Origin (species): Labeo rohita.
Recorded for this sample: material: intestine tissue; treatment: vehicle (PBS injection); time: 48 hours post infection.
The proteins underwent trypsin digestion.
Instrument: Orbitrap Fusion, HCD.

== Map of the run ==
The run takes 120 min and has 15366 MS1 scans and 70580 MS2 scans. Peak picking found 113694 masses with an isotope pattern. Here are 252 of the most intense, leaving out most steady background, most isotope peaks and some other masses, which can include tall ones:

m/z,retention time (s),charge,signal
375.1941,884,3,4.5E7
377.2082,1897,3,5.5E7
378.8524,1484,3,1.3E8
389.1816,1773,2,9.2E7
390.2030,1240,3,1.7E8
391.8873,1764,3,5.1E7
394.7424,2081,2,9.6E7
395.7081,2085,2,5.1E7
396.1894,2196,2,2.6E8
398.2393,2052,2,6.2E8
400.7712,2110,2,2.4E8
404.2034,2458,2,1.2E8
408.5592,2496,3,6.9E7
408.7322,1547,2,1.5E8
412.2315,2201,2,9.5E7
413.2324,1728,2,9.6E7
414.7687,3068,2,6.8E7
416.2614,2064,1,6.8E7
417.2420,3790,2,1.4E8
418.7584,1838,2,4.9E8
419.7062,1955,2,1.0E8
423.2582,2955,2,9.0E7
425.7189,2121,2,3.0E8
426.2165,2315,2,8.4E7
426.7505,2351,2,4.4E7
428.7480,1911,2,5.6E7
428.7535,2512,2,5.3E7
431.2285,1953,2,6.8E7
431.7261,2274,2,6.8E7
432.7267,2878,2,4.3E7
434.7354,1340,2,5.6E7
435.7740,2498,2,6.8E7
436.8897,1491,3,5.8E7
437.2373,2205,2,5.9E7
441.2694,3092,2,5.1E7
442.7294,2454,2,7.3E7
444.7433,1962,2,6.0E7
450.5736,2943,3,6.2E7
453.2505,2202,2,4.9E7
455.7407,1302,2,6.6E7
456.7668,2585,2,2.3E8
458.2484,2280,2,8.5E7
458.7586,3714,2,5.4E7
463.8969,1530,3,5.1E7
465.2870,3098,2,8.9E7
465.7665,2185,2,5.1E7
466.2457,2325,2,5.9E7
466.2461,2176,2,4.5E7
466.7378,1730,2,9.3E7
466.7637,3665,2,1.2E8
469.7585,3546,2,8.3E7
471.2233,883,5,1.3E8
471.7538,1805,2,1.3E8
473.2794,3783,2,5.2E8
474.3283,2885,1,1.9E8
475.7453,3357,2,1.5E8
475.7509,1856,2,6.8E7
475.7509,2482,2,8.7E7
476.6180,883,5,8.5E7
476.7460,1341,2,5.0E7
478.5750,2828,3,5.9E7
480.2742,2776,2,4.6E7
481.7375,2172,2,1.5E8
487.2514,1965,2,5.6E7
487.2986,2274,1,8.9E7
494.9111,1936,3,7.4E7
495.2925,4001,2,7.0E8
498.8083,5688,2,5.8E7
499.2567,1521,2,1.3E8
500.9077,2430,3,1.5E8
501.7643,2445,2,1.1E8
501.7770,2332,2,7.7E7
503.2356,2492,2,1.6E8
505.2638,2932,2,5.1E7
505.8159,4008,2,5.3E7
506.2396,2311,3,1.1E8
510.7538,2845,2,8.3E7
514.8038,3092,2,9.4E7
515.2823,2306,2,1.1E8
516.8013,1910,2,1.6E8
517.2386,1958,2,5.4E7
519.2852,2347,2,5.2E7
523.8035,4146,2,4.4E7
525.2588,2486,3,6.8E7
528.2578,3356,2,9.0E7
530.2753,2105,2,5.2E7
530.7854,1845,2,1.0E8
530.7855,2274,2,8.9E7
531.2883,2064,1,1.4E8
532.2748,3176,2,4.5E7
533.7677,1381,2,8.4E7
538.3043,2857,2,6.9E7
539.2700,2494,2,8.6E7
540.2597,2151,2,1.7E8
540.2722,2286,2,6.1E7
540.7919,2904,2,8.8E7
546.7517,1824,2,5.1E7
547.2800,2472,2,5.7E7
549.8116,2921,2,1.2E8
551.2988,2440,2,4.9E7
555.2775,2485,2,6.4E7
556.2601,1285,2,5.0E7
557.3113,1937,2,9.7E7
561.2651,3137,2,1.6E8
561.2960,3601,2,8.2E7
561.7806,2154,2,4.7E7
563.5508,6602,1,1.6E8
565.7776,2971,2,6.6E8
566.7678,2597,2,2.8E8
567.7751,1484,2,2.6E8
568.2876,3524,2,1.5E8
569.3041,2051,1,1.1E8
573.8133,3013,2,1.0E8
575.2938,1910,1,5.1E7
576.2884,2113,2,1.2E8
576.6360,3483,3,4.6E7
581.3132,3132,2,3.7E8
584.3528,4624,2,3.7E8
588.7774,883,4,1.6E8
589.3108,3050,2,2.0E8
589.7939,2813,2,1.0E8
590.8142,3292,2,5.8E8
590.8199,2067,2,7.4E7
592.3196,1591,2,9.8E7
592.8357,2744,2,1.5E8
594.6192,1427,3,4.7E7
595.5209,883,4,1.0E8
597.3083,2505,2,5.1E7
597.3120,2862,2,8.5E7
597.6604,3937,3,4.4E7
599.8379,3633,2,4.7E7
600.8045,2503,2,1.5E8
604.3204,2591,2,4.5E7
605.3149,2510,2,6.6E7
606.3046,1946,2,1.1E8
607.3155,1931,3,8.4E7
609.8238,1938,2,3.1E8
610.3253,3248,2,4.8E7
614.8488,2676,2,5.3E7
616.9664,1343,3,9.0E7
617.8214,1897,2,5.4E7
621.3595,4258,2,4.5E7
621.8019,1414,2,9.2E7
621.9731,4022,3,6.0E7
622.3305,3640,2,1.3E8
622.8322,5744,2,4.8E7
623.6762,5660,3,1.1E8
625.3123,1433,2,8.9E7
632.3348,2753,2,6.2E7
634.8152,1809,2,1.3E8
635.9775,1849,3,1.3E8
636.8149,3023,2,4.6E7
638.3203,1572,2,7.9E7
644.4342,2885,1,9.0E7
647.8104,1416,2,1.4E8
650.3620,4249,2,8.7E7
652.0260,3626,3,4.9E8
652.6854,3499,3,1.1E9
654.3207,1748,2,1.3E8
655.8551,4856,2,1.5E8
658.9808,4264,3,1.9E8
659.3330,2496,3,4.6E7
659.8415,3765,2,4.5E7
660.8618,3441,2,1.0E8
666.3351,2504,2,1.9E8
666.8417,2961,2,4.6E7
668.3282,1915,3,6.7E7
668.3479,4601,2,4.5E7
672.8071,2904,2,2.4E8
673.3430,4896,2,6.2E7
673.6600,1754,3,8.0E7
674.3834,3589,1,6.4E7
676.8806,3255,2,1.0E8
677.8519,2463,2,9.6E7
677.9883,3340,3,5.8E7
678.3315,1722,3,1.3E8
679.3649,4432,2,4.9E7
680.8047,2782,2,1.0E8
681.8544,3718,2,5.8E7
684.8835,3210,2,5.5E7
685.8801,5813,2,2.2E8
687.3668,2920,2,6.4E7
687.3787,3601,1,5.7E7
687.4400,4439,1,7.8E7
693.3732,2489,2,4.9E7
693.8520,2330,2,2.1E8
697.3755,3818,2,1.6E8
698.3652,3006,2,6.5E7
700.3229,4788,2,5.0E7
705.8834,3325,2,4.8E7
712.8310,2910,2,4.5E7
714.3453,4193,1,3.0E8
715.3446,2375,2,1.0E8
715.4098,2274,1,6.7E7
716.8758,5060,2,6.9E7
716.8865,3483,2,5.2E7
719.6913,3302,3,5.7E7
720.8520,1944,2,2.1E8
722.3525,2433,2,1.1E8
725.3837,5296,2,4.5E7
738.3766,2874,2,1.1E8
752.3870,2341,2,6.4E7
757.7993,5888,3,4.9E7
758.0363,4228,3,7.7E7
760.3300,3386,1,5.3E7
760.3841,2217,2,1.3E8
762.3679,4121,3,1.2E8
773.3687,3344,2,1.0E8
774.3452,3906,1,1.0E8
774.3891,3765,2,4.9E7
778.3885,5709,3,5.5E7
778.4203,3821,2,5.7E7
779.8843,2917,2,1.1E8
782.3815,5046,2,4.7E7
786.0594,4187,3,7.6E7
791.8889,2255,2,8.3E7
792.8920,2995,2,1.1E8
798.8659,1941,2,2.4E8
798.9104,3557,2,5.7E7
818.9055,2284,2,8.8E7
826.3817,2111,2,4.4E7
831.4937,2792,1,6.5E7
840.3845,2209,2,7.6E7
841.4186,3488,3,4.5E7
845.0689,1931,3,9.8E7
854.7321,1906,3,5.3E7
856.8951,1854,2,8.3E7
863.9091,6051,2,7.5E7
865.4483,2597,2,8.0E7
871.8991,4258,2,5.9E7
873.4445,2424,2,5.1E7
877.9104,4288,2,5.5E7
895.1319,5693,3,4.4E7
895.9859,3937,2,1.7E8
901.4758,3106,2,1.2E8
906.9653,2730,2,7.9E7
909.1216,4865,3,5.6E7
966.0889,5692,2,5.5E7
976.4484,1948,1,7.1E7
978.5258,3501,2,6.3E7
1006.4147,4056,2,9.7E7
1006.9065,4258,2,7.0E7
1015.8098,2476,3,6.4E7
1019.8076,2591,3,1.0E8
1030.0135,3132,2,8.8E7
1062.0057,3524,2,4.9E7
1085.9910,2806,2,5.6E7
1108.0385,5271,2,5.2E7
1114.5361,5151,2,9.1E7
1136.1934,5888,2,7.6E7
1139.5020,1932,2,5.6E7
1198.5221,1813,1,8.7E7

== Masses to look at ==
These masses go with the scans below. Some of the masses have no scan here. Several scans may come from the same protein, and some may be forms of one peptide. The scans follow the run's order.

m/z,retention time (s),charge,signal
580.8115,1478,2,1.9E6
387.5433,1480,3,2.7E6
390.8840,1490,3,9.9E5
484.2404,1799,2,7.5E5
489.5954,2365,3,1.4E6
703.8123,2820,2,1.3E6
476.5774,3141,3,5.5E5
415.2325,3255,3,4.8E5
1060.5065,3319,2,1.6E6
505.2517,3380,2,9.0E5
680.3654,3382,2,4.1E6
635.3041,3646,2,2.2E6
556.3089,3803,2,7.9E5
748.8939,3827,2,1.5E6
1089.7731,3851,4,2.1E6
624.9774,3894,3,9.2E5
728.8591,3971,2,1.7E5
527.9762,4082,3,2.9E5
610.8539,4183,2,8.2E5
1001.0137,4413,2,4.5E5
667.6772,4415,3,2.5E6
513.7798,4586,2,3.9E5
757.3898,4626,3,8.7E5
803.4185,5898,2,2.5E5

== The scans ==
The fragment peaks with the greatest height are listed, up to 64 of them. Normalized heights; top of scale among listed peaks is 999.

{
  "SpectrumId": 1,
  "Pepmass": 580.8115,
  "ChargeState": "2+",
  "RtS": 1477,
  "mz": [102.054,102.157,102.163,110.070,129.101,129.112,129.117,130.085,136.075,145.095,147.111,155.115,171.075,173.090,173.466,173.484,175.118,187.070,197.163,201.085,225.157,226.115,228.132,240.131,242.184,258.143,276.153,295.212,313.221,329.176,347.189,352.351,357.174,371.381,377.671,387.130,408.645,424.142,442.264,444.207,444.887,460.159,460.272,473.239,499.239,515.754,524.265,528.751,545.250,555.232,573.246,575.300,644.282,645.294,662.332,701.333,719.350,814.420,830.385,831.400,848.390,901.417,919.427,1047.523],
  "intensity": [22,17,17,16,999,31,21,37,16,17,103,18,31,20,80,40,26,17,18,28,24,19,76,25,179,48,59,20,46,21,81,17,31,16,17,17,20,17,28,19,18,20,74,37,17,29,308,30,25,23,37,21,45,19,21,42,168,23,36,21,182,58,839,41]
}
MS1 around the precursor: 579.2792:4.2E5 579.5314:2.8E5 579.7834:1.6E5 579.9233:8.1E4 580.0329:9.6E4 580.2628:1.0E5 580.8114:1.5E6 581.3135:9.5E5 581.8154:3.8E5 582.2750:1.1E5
Assignment: LKAEGSDLAEK
Estimated probability: 0.99
From: Dolichyl-diphosphooligosaccharide--protein glycosyltransferase subunit 1 (ROHU_012195, A0A498NHG3)
Peaks accounted for: 147.111 y1 | 276.153 y2 | 347.189 y3 | 460.272 y4 | 575.300 y5 | 662.332 y6 | 719.350 y7 | 848.390 y8 | 919.427 y9 | 1047.523 y10 | 524.265 y10 2+ | 242.184 b2 | 313.221 b3 | 442.264 b4 | 701.333 b7 | 814.420 b8 | 129.101 y1-H2O | 130.085 y1-NH3 | 258.143 y2-H2O | 329.176 y3-H2O | 830.385 y8-H2O | 901.417 y9-H2O | 515.754 y10-NH3 2+ | 225.157 b2-NH3 | 295.212 b3-H2O | 499.239 b10-NH3 2+ | 173.090 int. AE-CO | 187.070 int. EG | 201.085 int. AE | 102.054 immonium E

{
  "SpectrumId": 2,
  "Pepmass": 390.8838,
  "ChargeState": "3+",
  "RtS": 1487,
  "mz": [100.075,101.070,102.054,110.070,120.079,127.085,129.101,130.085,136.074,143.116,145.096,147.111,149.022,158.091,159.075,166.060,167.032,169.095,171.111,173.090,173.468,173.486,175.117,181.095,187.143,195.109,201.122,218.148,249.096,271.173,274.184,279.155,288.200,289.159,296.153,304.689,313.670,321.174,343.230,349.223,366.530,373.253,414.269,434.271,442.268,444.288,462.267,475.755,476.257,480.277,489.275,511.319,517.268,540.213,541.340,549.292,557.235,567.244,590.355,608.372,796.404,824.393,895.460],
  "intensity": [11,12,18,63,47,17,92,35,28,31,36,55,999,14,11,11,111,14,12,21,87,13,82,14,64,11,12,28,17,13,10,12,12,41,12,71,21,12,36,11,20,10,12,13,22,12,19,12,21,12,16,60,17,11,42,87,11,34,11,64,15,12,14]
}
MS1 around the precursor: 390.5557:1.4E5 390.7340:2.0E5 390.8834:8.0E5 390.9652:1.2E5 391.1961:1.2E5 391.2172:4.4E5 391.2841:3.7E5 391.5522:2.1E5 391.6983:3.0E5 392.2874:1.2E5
Assignment: KVVSPPSDVDK
Estimated probability: 0.65
From: Cardiac-enriched FHL2-interacting protein (H4Q32_017008, A0ABQ8M9A8), if the peptide is right
Peaks accounted for: 147.111 y1 | 414.269 b4 | 511.319 b5 | 608.372 b6 | 304.689 b6 2+ | 129.101 y1-H2O | 130.085 y1-NH3 | 590.355 b6-H2O

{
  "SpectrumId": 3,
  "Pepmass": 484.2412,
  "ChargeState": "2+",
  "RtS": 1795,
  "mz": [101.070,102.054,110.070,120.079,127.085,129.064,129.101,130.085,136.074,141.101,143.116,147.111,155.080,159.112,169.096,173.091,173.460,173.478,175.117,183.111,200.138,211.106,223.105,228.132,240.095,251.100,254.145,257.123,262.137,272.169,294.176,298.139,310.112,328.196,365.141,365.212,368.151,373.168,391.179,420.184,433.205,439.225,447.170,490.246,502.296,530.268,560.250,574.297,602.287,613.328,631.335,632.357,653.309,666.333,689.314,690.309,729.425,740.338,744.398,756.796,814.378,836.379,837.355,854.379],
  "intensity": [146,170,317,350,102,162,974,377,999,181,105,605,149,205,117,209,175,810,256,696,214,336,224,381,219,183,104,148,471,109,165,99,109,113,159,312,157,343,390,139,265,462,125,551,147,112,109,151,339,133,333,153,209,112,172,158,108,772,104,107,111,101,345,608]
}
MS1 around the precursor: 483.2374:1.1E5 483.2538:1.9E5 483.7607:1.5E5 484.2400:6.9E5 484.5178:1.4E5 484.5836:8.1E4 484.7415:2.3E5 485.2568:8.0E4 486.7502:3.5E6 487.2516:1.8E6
Assignment: LNSYVEDK
Estimated probability: 0.99
From: Unconventional myosin-Ib (H4Q32_007967, A0ABQ8MC00)
Peaks accounted for: 147.111 y1 | 262.137 y2 | 391.179 y3 | 490.246 y4 | 653.309 y5 | 740.338 y6 | 854.379 y7 | 228.132 b2 | 129.101 y1-H2O | 130.085 y1-NH3 | 373.168 y3-H2O | 837.355 y7-NH3 | 211.106 b2-NH3 | 298.139 b3-NH3 | 689.314 b6-NH3 | 200.138 a2 | 223.105 int. SY-CO | 251.100 int. SY | 365.141 int. NSY | 102.054 immonium E | 136.074 immonium Y

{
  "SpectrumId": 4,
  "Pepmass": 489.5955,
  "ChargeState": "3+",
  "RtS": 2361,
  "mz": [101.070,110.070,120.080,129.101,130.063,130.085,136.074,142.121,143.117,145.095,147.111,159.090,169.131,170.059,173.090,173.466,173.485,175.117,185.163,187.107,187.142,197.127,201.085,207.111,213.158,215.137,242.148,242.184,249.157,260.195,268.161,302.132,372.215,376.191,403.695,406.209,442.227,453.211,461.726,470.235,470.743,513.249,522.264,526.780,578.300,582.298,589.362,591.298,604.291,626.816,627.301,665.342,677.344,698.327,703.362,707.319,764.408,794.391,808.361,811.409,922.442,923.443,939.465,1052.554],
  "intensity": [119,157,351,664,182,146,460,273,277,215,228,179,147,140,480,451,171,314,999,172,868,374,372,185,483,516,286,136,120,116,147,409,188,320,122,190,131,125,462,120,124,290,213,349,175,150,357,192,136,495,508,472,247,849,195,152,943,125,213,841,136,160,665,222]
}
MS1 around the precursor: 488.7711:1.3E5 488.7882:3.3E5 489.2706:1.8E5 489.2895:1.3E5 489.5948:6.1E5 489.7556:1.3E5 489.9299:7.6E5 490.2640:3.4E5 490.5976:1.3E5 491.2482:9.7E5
Assignment: ITAEIQLANHGGSR
Estimated probability: 0.99
From: Dolichyl-diphosphooligosaccharide--protein glycosyltransferase subunit 1 (ROHU_012195, A0A498NHG3)
Peaks accounted for: 175.117 y1 | 376.191 y4 | 513.249 y5 | 627.301 y6 | 698.327 y7 | 811.409 y8 | 406.209 y8 2+ | 939.465 y9 | 470.235 y9 2+ | 1052.554 y10 | 526.780 y10 2+ | 591.298 y11 2+ | 626.816 y12 2+ | 677.344 y13 2+ | 215.137 b2 | 794.391 y8-NH3 | 922.442 y9-NH3 | 461.726 y9-NH3 2+ | 582.298 y11-H2O 2+ | 197.127 b2-H2O | 268.161 b3-H2O | 187.142 a2 | 145.095 int. TA-CO | 173.090 int. TA | 201.085 int. AE | 242.148 int. IQ | 302.132 int. TAE | 442.227 int. AEIQ | 101.070 immonium Q | 110.070 immonium H | 923.443 y9-NH3 iso1

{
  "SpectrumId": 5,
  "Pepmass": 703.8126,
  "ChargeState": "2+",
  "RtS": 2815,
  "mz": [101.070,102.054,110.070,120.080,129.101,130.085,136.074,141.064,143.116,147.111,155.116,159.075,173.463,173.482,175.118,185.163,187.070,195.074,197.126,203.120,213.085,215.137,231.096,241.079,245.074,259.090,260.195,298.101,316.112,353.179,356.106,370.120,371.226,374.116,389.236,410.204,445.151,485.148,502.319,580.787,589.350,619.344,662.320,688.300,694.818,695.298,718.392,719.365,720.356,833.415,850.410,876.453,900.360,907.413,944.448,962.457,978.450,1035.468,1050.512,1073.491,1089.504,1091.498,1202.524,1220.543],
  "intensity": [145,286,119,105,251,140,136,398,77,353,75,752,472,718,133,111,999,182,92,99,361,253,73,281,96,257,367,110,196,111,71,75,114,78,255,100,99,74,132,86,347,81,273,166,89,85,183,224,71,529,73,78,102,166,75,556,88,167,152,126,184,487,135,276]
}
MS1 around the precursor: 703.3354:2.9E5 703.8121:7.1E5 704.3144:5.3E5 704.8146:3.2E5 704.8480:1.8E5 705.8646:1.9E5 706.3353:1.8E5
Assignment: GEEEEDESLELK
Estimated probability: 0.99
From: Dolichyl-diphosphooligosaccharide--protein glycosyltransferase subunit 1 (ROHU_012195, A0A498NHG3)
Peaks accounted for: 147.111 y1 | 260.195 y2 | 389.236 y3 | 502.319 y4 | 589.350 y5 | 718.392 y6 | 833.415 y7 | 962.457 y8 | 1091.498 y9 | 1220.543 y10 | 187.070 b2 | 316.112 b3 | 445.151 b4 | 129.101 y1-H2O | 130.085 y1-NH3 | 371.226 y3-H2O | 944.448 y8-H2O | 1073.491 y9-H2O | 1202.524 y10-H2O | 298.101 b3-H2O | 159.075 a2 | 695.298 prec-NH3 2+ | 231.096 int. EE-CO | 241.079 int. EE-H2O | 245.074 int. ED | 259.090 int. EE | 356.106 int. EED-H2O | 374.116 int. EED | 102.054 immonium E

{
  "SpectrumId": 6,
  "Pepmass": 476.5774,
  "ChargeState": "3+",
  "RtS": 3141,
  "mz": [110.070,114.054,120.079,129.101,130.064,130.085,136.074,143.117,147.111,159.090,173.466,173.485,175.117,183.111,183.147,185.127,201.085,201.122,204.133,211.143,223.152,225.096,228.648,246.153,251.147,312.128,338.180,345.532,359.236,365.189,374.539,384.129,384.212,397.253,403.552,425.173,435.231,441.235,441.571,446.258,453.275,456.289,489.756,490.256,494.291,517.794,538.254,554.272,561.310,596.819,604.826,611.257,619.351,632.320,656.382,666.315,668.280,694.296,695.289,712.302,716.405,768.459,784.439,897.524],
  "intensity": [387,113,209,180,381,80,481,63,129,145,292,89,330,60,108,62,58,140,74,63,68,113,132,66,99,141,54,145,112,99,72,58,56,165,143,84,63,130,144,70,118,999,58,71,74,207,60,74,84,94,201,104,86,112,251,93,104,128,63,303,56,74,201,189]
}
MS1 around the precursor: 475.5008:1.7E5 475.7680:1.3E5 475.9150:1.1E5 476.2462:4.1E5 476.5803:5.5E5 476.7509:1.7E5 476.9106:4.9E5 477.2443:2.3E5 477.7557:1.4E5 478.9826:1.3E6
Assignment: NIHMDTPYPIAR
Estimated probability: 0.99
From: Dolichyl-diphosphooligosaccharide--protein glycosyltransferase subunit 1 (ROHU_012195, A0A498NHG3)
Peaks accounted for: 175.117 y1 | 246.153 y2 | 359.236 y3 | 456.289 y4 | 228.648 y4 2+ | 619.351 y5 | 716.405 y6 | 365.189 b3 | 611.257 b5 | 712.302 b6 | 694.296 b6-H2O | 384.129 int. HMD | 110.070 immonium H | 136.074 immonium Y

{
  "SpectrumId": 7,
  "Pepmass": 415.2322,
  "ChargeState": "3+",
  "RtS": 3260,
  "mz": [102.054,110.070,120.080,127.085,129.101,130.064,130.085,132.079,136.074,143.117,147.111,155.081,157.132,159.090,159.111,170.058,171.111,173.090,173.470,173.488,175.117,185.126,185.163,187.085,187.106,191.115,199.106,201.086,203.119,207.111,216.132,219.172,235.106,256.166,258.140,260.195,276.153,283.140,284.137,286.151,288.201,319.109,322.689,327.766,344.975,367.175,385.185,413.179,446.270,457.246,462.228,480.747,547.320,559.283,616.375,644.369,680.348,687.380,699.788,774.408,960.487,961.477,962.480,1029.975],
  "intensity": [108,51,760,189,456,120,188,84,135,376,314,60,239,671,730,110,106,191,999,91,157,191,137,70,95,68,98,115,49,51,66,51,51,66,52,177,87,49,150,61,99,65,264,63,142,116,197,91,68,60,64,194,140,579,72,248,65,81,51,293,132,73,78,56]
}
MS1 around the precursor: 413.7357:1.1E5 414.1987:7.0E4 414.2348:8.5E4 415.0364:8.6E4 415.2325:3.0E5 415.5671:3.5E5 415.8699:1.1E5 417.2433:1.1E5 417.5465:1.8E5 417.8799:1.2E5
Assignment: IAVWSKPWEK
Estimated probability: 0.99
From: Cystatin (H4Q32_009394, A0ABQ8M6X5)
Peaks accounted for: 147.111 y1 | 276.153 y2 | 462.228 y3 | 559.283 y4 | 687.380 y5 | 774.408 y6 | 960.487 y7 | 480.747 y7 2+ | 185.126 b2 | 129.101 y1-H2O | 130.085 y1-NH3 | 258.140 y2-H2O | 157.132 a2 | 413.179 int. PWE | 102.054 immonium E | 159.090 immonium W

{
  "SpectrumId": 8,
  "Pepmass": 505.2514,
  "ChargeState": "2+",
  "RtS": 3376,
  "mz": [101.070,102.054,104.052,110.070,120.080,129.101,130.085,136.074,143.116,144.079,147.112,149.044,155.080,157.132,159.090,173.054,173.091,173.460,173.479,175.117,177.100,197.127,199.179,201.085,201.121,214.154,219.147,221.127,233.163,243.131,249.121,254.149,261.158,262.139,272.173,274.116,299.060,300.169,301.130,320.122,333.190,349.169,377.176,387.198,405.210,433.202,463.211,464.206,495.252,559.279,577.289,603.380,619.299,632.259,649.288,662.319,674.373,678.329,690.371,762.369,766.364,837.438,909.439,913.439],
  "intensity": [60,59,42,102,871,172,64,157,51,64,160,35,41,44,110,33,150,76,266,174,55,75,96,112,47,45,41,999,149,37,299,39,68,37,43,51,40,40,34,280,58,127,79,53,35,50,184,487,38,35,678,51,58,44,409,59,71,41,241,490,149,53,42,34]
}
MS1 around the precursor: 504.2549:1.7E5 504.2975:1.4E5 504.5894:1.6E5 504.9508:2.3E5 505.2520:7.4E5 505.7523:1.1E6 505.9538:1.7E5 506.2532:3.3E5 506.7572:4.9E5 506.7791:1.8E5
Assignment: GDFLLSSDR
Estimated probability: 0.99
From: Unconventional myosin-Ib (H4Q32_007967, A0ABQ8MC00)
Peaks accounted for: 175.117 y1 | 377.176 y3 | 464.206 y4 | 577.289 y5 | 690.371 y6 | 837.438 y7 | 173.054 b2 | 320.122 b3 | 433.202 b4 | 559.279 y5-H2O | 405.210 a4 | 120.080 immonium F
Likely co-fragmented peptide: TFIWNSDK (2+, m/z 505.75): 147.112 y1 | 249.121 b2 | 262.139 y2 | 349.169 y3 | 463.211 y4 | 649.288 y5 | 662.319 b5 | 762.369 y6 | 909.439 y7

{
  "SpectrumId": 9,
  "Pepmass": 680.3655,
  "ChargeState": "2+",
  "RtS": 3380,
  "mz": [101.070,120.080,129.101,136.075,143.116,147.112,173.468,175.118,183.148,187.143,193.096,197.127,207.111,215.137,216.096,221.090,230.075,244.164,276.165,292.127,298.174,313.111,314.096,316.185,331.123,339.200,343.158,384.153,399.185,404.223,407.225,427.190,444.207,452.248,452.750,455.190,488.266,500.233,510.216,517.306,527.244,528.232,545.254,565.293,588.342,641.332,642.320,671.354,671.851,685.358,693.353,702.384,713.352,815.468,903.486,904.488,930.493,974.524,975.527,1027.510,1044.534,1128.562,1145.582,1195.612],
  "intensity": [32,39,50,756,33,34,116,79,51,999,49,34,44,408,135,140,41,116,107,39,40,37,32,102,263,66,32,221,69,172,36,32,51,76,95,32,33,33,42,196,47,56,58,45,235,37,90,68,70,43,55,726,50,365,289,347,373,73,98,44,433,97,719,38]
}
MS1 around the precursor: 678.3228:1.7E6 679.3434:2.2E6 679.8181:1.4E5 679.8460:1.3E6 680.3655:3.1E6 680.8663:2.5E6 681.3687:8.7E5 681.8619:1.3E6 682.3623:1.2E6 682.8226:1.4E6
Assignment: TLTNDINALQTR
Estimated probability: 0.99
From: Dolichyl-diphosphooligosaccharide--protein glycosyltransferase subunit 1 (ROHU_012195, A0A498NHG3)
Peaks accounted for: 175.118 y1 | 276.165 y2 | 404.223 y3 | 517.306 y4 | 588.342 y5 | 702.384 y6 | 815.468 y7 | 930.493 y8 | 1044.534 y9 | 1145.582 y10 | 215.137 b2 | 316.185 b3 | 545.254 b5 | 685.358 y6-NH3 | 1027.510 y9-NH3 | 1128.562 y10-NH3 | 197.127 b2-H2O | 298.174 b3-H2O | 527.244 b5-H2O | 528.232 b5-NH3 | 187.143 a2 | 671.354 prec-H2O 2+ | 671.851 prec-NH3 2+ | 216.096 int. TN | 230.075 int. ND | 313.111 int. TND-H2O | 331.123 int. TND | 343.158 int. NDI | 444.207 int. LTND | 101.070 immonium Q
Likely co-fragmented peptide: YGYAPIQASYPK (2+, m/z 679.34): 147.112 y1 | 221.090 b2 | 244.164 y2 | 384.153 b3 | 407.225 y3 | 455.190 b4 | 565.293 y5 | 693.353 y6 | 903.486 y8 | 974.524 y9

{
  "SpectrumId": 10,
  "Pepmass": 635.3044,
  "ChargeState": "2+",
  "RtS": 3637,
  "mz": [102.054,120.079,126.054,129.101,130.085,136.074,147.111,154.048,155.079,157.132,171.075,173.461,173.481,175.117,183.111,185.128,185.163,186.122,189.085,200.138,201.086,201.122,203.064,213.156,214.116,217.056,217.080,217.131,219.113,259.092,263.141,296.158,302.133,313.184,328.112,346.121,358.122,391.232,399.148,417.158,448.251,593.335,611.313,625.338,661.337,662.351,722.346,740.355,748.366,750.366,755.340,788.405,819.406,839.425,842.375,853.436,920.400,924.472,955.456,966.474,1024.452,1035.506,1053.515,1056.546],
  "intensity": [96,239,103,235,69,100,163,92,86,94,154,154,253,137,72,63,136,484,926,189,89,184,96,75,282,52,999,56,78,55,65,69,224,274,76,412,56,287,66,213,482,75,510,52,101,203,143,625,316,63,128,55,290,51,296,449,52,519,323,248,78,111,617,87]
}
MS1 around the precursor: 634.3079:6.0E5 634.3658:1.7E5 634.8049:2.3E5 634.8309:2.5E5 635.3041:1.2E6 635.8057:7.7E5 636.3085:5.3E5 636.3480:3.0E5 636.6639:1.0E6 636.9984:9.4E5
Assignment: SEEAIEYGPFK
Estimated probability: 0.99
From: Dolichyl-diphosphooligosaccharide--protein glycosyltransferase subunit 1 (ROHU_012195, A0A498NHG3)
Peaks accounted for: 147.111 y1 | 391.232 y3 | 448.251 y4 | 611.313 y5 | 740.355 y6 | 853.436 y7 | 924.472 y8 | 1053.515 y9 | 217.080 b2 | 346.121 b3 | 417.158 b4 | 129.101 y1-H2O | 130.085 y1-NH3 | 722.346 y6-H2O | 1035.506 y9-H2O | 328.112 b3-H2O | 399.148 b4-H2O | 189.085 a2 | 155.079 int. GP | 157.132 int. AI-CO | 185.128 int. AI | 201.086 int. EA | 259.092 int. EE | 102.054 immonium E | 120.079 immonium F | 136.074 immonium Y

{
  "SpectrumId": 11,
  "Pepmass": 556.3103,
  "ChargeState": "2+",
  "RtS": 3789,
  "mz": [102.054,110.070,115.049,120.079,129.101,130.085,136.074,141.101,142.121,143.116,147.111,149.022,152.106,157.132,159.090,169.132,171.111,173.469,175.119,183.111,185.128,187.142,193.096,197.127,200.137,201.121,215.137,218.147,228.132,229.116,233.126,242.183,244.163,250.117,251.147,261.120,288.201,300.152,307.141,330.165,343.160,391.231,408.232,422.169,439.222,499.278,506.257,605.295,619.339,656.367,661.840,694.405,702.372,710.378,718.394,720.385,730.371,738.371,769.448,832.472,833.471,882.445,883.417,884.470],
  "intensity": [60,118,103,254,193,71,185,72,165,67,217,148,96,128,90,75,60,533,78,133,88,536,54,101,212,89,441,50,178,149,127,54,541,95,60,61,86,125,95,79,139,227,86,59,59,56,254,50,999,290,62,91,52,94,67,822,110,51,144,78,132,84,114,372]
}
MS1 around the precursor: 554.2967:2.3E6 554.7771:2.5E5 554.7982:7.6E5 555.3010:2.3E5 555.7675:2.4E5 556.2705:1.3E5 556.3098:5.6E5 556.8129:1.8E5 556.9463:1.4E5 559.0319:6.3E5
Assignment: [+43.0058]-ALDLSTHLAK
Estimated probability: 0.85
From: Dolichyl-diphosphooligosaccharide--protein glycosyltransferase subunit 1 (ROHU_012195, A0A498NHG3)
Peaks accounted for: 147.111 y1 | 218.147 y2 | 656.367 y6 | 769.448 y7 | 884.470 y8 | 499.278 y9 2+ | 115.049 b1 | 228.132 b2 | 343.160 b3 | 129.101 y1-H2O | 130.085 y1-NH3 | 201.121 y2-NH3 | 200.137 a2 | 110.070 immonium H

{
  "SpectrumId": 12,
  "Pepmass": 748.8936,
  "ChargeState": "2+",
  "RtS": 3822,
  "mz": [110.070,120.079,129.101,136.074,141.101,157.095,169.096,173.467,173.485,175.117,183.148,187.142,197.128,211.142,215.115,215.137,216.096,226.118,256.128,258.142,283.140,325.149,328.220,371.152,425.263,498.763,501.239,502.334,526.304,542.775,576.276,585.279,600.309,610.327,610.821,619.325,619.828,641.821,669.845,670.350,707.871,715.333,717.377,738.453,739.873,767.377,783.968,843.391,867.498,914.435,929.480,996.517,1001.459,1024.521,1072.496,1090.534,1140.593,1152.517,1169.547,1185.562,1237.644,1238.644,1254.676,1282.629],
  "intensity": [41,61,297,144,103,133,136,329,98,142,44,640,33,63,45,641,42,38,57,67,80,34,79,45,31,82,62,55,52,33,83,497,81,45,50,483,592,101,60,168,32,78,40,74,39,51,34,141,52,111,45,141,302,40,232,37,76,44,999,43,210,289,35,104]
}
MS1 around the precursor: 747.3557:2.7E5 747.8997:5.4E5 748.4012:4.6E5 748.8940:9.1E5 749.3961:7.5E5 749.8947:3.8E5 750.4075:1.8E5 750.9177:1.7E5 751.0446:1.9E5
Assignment: TILPASAQDVYYR
Estimated probability: 0.99
From: Dolichyl-diphosphooligosaccharide--protein glycosyltransferase subunit 1 (ROHU_012195, A0A498NHG3)
Peaks accounted for: 175.117 y1 | 501.239 y3 | 600.309 y4 | 715.333 y5 | 843.391 y6 | 914.435 y7 | 1001.459 y8 | 1072.496 y9 | 1169.547 y10 | 585.279 y10 2+ | 1282.629 y11 | 641.821 y11 2+ | 215.137 b2 | 328.220 b3 | 996.517 b10 | 1152.517 y10-NH3 | 576.276 y10-H2O 2+ | 197.128 b2-H2O | 187.142 a2 | 739.873 prec-H2O 2+ | 141.101 int. PA-CO | 169.096 int. PA | 183.148 int. LP-CO | 211.142 int. LP | 256.128 int. PAS | 136.074 immonium Y

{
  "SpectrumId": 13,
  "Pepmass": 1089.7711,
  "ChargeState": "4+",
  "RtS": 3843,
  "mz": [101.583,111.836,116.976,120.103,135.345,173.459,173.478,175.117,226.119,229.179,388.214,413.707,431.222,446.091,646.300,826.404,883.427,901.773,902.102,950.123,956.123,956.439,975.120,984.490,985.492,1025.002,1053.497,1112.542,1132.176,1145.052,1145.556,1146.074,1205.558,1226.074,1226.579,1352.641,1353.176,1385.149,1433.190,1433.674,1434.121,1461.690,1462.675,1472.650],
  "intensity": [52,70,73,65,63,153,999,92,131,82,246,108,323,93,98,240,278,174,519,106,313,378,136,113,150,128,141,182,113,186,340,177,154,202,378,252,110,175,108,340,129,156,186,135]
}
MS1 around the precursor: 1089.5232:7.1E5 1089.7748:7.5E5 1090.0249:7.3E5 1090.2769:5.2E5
Assignment: none found

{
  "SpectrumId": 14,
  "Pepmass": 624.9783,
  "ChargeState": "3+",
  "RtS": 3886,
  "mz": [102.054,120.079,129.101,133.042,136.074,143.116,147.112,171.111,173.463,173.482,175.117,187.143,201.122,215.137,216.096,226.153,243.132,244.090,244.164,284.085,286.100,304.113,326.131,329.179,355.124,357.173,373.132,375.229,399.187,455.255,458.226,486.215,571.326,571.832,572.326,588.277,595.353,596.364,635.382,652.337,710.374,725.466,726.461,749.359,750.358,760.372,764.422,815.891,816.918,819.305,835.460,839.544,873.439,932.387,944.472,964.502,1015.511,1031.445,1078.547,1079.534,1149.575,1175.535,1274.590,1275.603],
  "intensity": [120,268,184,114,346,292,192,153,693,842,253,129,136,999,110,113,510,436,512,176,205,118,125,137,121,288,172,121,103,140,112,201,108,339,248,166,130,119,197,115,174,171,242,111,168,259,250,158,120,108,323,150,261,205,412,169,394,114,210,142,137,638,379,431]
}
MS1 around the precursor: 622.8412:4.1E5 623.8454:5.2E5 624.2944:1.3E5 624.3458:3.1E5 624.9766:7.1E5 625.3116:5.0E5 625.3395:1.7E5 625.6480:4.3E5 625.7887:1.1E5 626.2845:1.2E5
Assignment: IEGDAIVC[+57.0215]AAYSHELPK
Estimated probability: 0.99
From: 60S ribosomal protein L5 (H4Q32_003899, A0ABQ8MXH0)
Peaks accounted for: 147.112 y1 | 244.164 y2 | 710.374 y6 | 873.439 y7 | 944.472 y8 | 1015.511 y9 | 1175.535 y10 | 588.277 y10 2+ | 815.891 y15 2+ | 243.132 b2 | 486.215 b5 | 129.101 y1-H2O | 226.153 y2-H2O | 215.137 a2 | 244.090 int. GDA | 357.173 int. GDAI | 373.132 int. EGDA | 102.054 immonium E | 133.042 immonium C(cam) | 136.074 immonium Y

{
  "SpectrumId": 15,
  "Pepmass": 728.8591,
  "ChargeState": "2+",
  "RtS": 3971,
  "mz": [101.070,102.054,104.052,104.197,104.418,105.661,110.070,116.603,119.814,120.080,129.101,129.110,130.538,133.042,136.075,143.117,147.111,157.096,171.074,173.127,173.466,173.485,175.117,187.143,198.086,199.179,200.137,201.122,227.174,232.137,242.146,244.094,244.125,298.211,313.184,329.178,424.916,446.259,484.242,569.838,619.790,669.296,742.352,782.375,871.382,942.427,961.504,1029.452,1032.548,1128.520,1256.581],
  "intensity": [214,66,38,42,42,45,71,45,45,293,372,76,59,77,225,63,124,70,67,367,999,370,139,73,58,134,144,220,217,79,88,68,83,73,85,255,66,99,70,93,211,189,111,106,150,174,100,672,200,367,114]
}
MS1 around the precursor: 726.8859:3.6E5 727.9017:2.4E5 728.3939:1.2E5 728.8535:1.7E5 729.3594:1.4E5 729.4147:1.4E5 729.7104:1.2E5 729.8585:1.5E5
Assignment: SLQVSAEEFAYGR
Estimated probability: 0.99
From: Unconventional myosin-Ib (H4Q32_007967, A0ABQ8MC00)
Peaks accounted for: 175.117 y1 | 232.137 y2 | 742.352 y6 | 871.382 y7 | 942.427 y8 | 1029.452 y9 | 1128.520 y10 | 1256.581 y11 | 201.122 b2 | 329.178 b3 | 619.790 y11-H2O 2+ | 173.127 a2 | 242.146 int. LQ | 101.070 immonium Q | 102.054 immonium E | 120.080 immonium F | 136.075 immonium Y

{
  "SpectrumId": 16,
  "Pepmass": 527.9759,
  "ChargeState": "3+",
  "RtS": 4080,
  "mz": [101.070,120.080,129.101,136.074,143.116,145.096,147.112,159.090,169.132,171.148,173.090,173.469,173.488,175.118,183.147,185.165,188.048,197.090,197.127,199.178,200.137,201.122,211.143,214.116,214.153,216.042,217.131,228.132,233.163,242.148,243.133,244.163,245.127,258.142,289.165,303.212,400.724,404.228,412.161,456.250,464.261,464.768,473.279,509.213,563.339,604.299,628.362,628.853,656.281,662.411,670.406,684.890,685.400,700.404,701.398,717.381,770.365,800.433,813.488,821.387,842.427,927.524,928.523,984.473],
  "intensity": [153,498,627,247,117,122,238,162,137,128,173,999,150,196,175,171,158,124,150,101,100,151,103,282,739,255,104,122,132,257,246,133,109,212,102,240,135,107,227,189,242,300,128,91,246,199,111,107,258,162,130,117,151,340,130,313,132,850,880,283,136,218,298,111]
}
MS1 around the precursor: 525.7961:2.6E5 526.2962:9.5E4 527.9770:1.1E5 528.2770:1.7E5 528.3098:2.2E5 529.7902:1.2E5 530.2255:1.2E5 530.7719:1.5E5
Assignment: VNLEVVKPWITQR
Estimated probability: 0.99
From: Serine/arginine repetitive matrix protein 1 (ROHU_036252, A0A498NBJ2)
Peaks accounted for: 175.118 y1 | 404.228 y3 | 800.433 y6 | 400.724 y6 2+ | 928.523 y7 | 464.768 y7 2+ | 628.362 y10 2+ | 684.890 y11 2+ | 214.116 b2 | 456.250 b4 | 197.090 b2-NH3 | 101.070 immonium Q | 159.090 immonium W

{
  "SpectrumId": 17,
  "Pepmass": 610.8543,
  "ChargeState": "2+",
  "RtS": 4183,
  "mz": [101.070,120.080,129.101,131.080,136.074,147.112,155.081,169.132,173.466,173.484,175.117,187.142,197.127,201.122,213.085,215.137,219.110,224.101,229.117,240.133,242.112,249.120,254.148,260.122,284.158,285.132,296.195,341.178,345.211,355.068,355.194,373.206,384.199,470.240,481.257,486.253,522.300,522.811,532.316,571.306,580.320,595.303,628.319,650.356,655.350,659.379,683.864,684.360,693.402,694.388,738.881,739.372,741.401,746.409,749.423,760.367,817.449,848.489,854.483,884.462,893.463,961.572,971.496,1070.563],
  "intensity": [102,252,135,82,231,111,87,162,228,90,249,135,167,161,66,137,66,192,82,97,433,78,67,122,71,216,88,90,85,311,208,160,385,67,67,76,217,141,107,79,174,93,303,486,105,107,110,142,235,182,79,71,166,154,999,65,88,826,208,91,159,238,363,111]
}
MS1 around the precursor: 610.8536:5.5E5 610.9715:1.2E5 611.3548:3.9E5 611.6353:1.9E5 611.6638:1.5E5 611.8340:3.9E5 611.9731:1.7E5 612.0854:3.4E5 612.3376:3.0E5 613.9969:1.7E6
Assignment: ASTLVVQSFIR
Estimated probability: 0.99
From: Unconventional myosin-Ib (H4Q32_007967, A0ABQ8MC00)
Peaks accounted for: 175.117 y1 | 522.300 y4 | 650.356 y5 | 749.423 y6 | 848.489 y7 | 961.572 y8 | 260.122 b3 | 373.206 b4 | 522.811 y9-H2O 2+ | 242.112 b3-H2O | 355.194 b4-H2O | 131.080 a2 | 345.211 a4 | 101.070 immonium Q | 120.080 immonium F

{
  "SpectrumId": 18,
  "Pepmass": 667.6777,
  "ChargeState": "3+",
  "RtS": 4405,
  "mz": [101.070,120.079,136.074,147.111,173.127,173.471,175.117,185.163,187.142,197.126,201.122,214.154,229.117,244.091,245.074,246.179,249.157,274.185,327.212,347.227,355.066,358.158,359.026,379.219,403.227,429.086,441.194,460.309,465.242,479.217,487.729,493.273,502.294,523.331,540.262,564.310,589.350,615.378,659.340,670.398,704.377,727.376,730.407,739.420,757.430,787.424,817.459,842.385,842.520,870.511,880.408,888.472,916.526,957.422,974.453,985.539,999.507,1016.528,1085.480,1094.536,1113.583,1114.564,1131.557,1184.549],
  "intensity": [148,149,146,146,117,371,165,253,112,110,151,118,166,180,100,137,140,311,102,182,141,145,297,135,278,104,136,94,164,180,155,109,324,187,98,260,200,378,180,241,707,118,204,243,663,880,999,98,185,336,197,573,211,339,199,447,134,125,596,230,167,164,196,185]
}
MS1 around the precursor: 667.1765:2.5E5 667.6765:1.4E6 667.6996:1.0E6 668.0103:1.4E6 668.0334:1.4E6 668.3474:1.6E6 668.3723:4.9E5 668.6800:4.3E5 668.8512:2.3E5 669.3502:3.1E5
Assignment: LVDHVYDDQVIDELTVK
Estimated probability: 0.99
From: Dolichyl-diphosphooligosaccharide--protein glycosyltransferase subunit 1 (ROHU_012195, A0A498NHG3)
Peaks accounted for: 147.111 y1 | 246.179 y2 | 347.227 y3 | 460.309 y4 | 589.350 y5 | 704.377 y6 | 817.459 y7 | 916.526 y8 | 465.242 b4 | 564.310 b5 | 727.376 b6 | 957.422 b8 | 479.217 b8 2+ | 1085.480 b9 | 1184.549 b10 | 185.163 a2 | 358.158 int. IDE | 101.070 immonium Q | 136.074 immonium Y
Likely co-fragmented peptide: LGRPVFSIDQTGDLVEVR (3+, m/z 667.70): 175.117 y1 | 274.185 y2 | 327.212 b3 | 403.227 y3 | 502.294 y4 | 523.331 b5 | 615.378 y5 | 670.398 b6 | 730.407 y6 | 757.430 b7 | 787.424 y7 | 870.511 b8 | 888.472 y8 | 985.539 b9 | 1016.528 y9 | 1131.557 y10

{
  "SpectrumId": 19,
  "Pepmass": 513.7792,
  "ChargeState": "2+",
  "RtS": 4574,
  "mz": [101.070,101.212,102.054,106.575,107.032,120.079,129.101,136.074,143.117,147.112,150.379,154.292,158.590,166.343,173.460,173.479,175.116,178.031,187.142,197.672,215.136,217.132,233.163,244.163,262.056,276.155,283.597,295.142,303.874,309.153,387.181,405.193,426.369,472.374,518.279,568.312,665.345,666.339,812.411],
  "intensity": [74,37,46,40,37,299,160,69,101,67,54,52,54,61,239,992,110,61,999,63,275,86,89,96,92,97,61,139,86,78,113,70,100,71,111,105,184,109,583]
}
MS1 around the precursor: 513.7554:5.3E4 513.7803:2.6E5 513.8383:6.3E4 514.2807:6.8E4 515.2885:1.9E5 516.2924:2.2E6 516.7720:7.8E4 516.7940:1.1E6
Assignment: TLFFLEEK
Estimated probability: 0.99
From: Unconventional myosin-Ib (H4Q32_007967, A0ABQ8MC00)
Peaks accounted for: 147.112 y1 | 276.155 y2 | 405.193 y3 | 518.279 y4 | 665.345 y5 | 812.411 y6 | 215.136 b2 | 129.101 y1-H2O | 387.181 y3-H2O | 187.142 a2 | 295.142 int. FF | 102.054 immonium E | 120.079 immonium F

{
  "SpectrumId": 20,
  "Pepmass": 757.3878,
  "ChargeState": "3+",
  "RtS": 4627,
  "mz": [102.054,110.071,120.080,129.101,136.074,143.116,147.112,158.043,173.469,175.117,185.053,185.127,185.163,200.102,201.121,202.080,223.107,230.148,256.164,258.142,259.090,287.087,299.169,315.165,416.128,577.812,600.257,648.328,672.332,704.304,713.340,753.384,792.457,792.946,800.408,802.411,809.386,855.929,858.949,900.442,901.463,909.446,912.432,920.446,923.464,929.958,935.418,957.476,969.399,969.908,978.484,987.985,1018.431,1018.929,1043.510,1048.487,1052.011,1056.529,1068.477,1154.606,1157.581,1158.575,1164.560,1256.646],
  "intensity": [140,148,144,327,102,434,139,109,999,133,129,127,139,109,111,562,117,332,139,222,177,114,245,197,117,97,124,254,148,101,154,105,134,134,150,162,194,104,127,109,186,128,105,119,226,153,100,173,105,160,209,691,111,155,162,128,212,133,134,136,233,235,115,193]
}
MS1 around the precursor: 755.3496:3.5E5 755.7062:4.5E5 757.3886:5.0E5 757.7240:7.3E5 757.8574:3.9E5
Assignment: SNLVEQHIQDVVVHYTFNK
Estimated probability: 0.90
From: Dolichyl-diphosphooligosaccharide--protein glycosyltransferase subunit 1 (ROHU_012195, A0A498NHG3)
Peaks accounted for: 147.112 y1 | 672.332 y5 | 809.386 y6 | 800.408 y13 2+ | 978.484 y16 2+ | 202.080 b2 | 315.165 b3 | 1164.560 b10 | 129.101 y1-H2O | 855.929 y14-NH3 2+ | 920.446 y15-NH3 2+ | 185.053 b2-NH3 | 923.464 b16-NH3 2+ | 102.054 immonium E | 110.071 immonium H | 120.080 immonium F | 136.074 immonium Y

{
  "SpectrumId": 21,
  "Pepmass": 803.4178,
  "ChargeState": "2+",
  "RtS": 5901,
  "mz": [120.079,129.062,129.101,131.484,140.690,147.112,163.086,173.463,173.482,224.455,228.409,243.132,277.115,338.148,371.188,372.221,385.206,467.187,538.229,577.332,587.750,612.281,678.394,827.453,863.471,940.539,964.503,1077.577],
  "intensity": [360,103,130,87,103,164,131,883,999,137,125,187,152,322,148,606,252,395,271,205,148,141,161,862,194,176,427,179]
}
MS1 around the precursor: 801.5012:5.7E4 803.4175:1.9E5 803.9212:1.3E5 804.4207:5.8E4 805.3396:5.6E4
Assignment: [+43.0058]-FFEAQLPSSLAPGAK
Estimated probability: 0.90
From: Dolichyl-diphosphooligosaccharide--protein glycosyltransferase subunit 1 (ROHU_012195, A0A498NHG3)
Peaks accounted for: 147.112 y1 | 372.221 y4 | 827.453 y9 | 940.539 y10 | 338.148 b2 | 467.187 b3 | 538.229 b4 | 129.101 y1-H2O | 163.086 a1 | 277.115 int. FE | 385.206 int. LPSS | 120.079 immonium F

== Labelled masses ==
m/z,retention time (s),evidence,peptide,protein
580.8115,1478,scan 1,LKAEGSDLAEK,Dolichyl-diphosphooligosaccharide--protein glycosyltransferase subunit 1 (A0A498NHG3)
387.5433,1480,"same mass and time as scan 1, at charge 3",LKAEGSDLAEK,Dolichyl-diphosphooligosaccharide--protein glycosyltransferase subunit 1 (A0A498NHG3)
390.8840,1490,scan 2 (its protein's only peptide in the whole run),KVVSPPSDVDK (uncertain),"Cardiac-enriched FHL2-interacting protein (A0ABQ8M9A8), if the peptide is right (rests on one peptide)"
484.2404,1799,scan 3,LNSYVEDK,Unconventional myosin-Ib (A0ABQ8MC00)
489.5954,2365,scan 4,ITAEIQLANHGGSR,Dolichyl-diphosphooligosaccharide--protein glycosyltransferase subunit 1 (A0A498NHG3)
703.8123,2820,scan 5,GEEEEDESLELK,Dolichyl-diphosphooligosaccharide--protein glycosyltransferase subunit 1 (A0A498NHG3)
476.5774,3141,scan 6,NIHMDTPYPIAR,Dolichyl-diphosphooligosaccharide--protein glycosyltransferase subunit 1 (A0A498NHG3)
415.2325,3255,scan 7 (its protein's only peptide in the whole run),IAVWSKPWEK,Cystatin (A0ABQ8M6X5) (rests on one peptide)
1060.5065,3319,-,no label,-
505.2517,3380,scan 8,GDFLLSSDR,Unconventional myosin-Ib (A0ABQ8MC00)
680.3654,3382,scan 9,TLTNDINALQTR,Dolichyl-diphosphooligosaccharide--protein glycosyltransferase subunit 1 (A0A498NHG3)
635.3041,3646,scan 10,SEEAIEYGPFK,Dolichyl-diphosphooligosaccharide--protein glycosyltransferase subunit 1 (A0A498NHG3)
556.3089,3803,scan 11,[+43.0058]-ALDLSTHLAK,Dolichyl-diphosphooligosaccharide--protein glycosyltransferase subunit 1 (A0A498NHG3)
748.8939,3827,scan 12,TILPASAQDVYYR,Dolichyl-diphosphooligosaccharide--protein glycosyltransferase subunit 1 (A0A498NHG3)
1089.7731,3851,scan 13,no label,-
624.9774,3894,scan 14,IEGDAIVC[+57.0215]AAYSHELPK,60S ribosomal protein L5 (A0ABQ8MXH0)
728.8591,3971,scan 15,SLQVSAEEFAYGR,Unconventional myosin-Ib (A0ABQ8MC00)
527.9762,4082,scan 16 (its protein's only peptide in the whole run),VNLEVVKPWITQR,Serine/arginine repetitive matrix protein 1 (A0A498NBJ2) (rests on one peptide)
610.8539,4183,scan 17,ASTLVVQSFIR,Unconventional myosin-Ib (A0ABQ8MC00)
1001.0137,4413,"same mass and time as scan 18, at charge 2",LVDHVYDDQVIDELTVK,Dolichyl-diphosphooligosaccharide--protein glycosyltransferase subunit 1 (A0A498NHG3)
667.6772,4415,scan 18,LVDHVYDDQVIDELTVK,Dolichyl-diphosphooligosaccharide--protein glycosyltransferase subunit 1 (A0A498NHG3)
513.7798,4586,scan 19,TLFFLEEK,Unconventional myosin-Ib (A0ABQ8MC00)
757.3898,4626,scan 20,SNLVEQHIQDVVVHYTFNK,Dolichyl-diphosphooligosaccharide--protein glycosyltransferase subunit 1 (A0A498NHG3)
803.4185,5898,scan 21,[+43.0058]-FFEAQLPSSLAPGAK,Dolichyl-diphosphooligosaccharide--protein glycosyltransferase subunit 1 (A0A498NHG3)

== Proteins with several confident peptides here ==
- Scans 1, 4, 5, 6, 9, 10, 11, 12, 18, 20 and 21: 11 peptides of Dolichyl-diphosphooligosaccharide--protein glycosyltransferase subunit 1 (ROHU_012195, A0A498NHG3). These scans cover residues 33-56, 81-92, 103-117, 185-195, 273-285, 346-362, 371-382, 405-423 and 516-538 of its 598 residues.
- Scans 3, 8, 15, 17 and 19: 5 peptides of Unconventional myosin-Ib (H4Q32_007967, A0ABQ8MC00). These scans cover residues 688-700, 710-717, 759-769, 961-968 and 1043-1051 of its 1121 residues.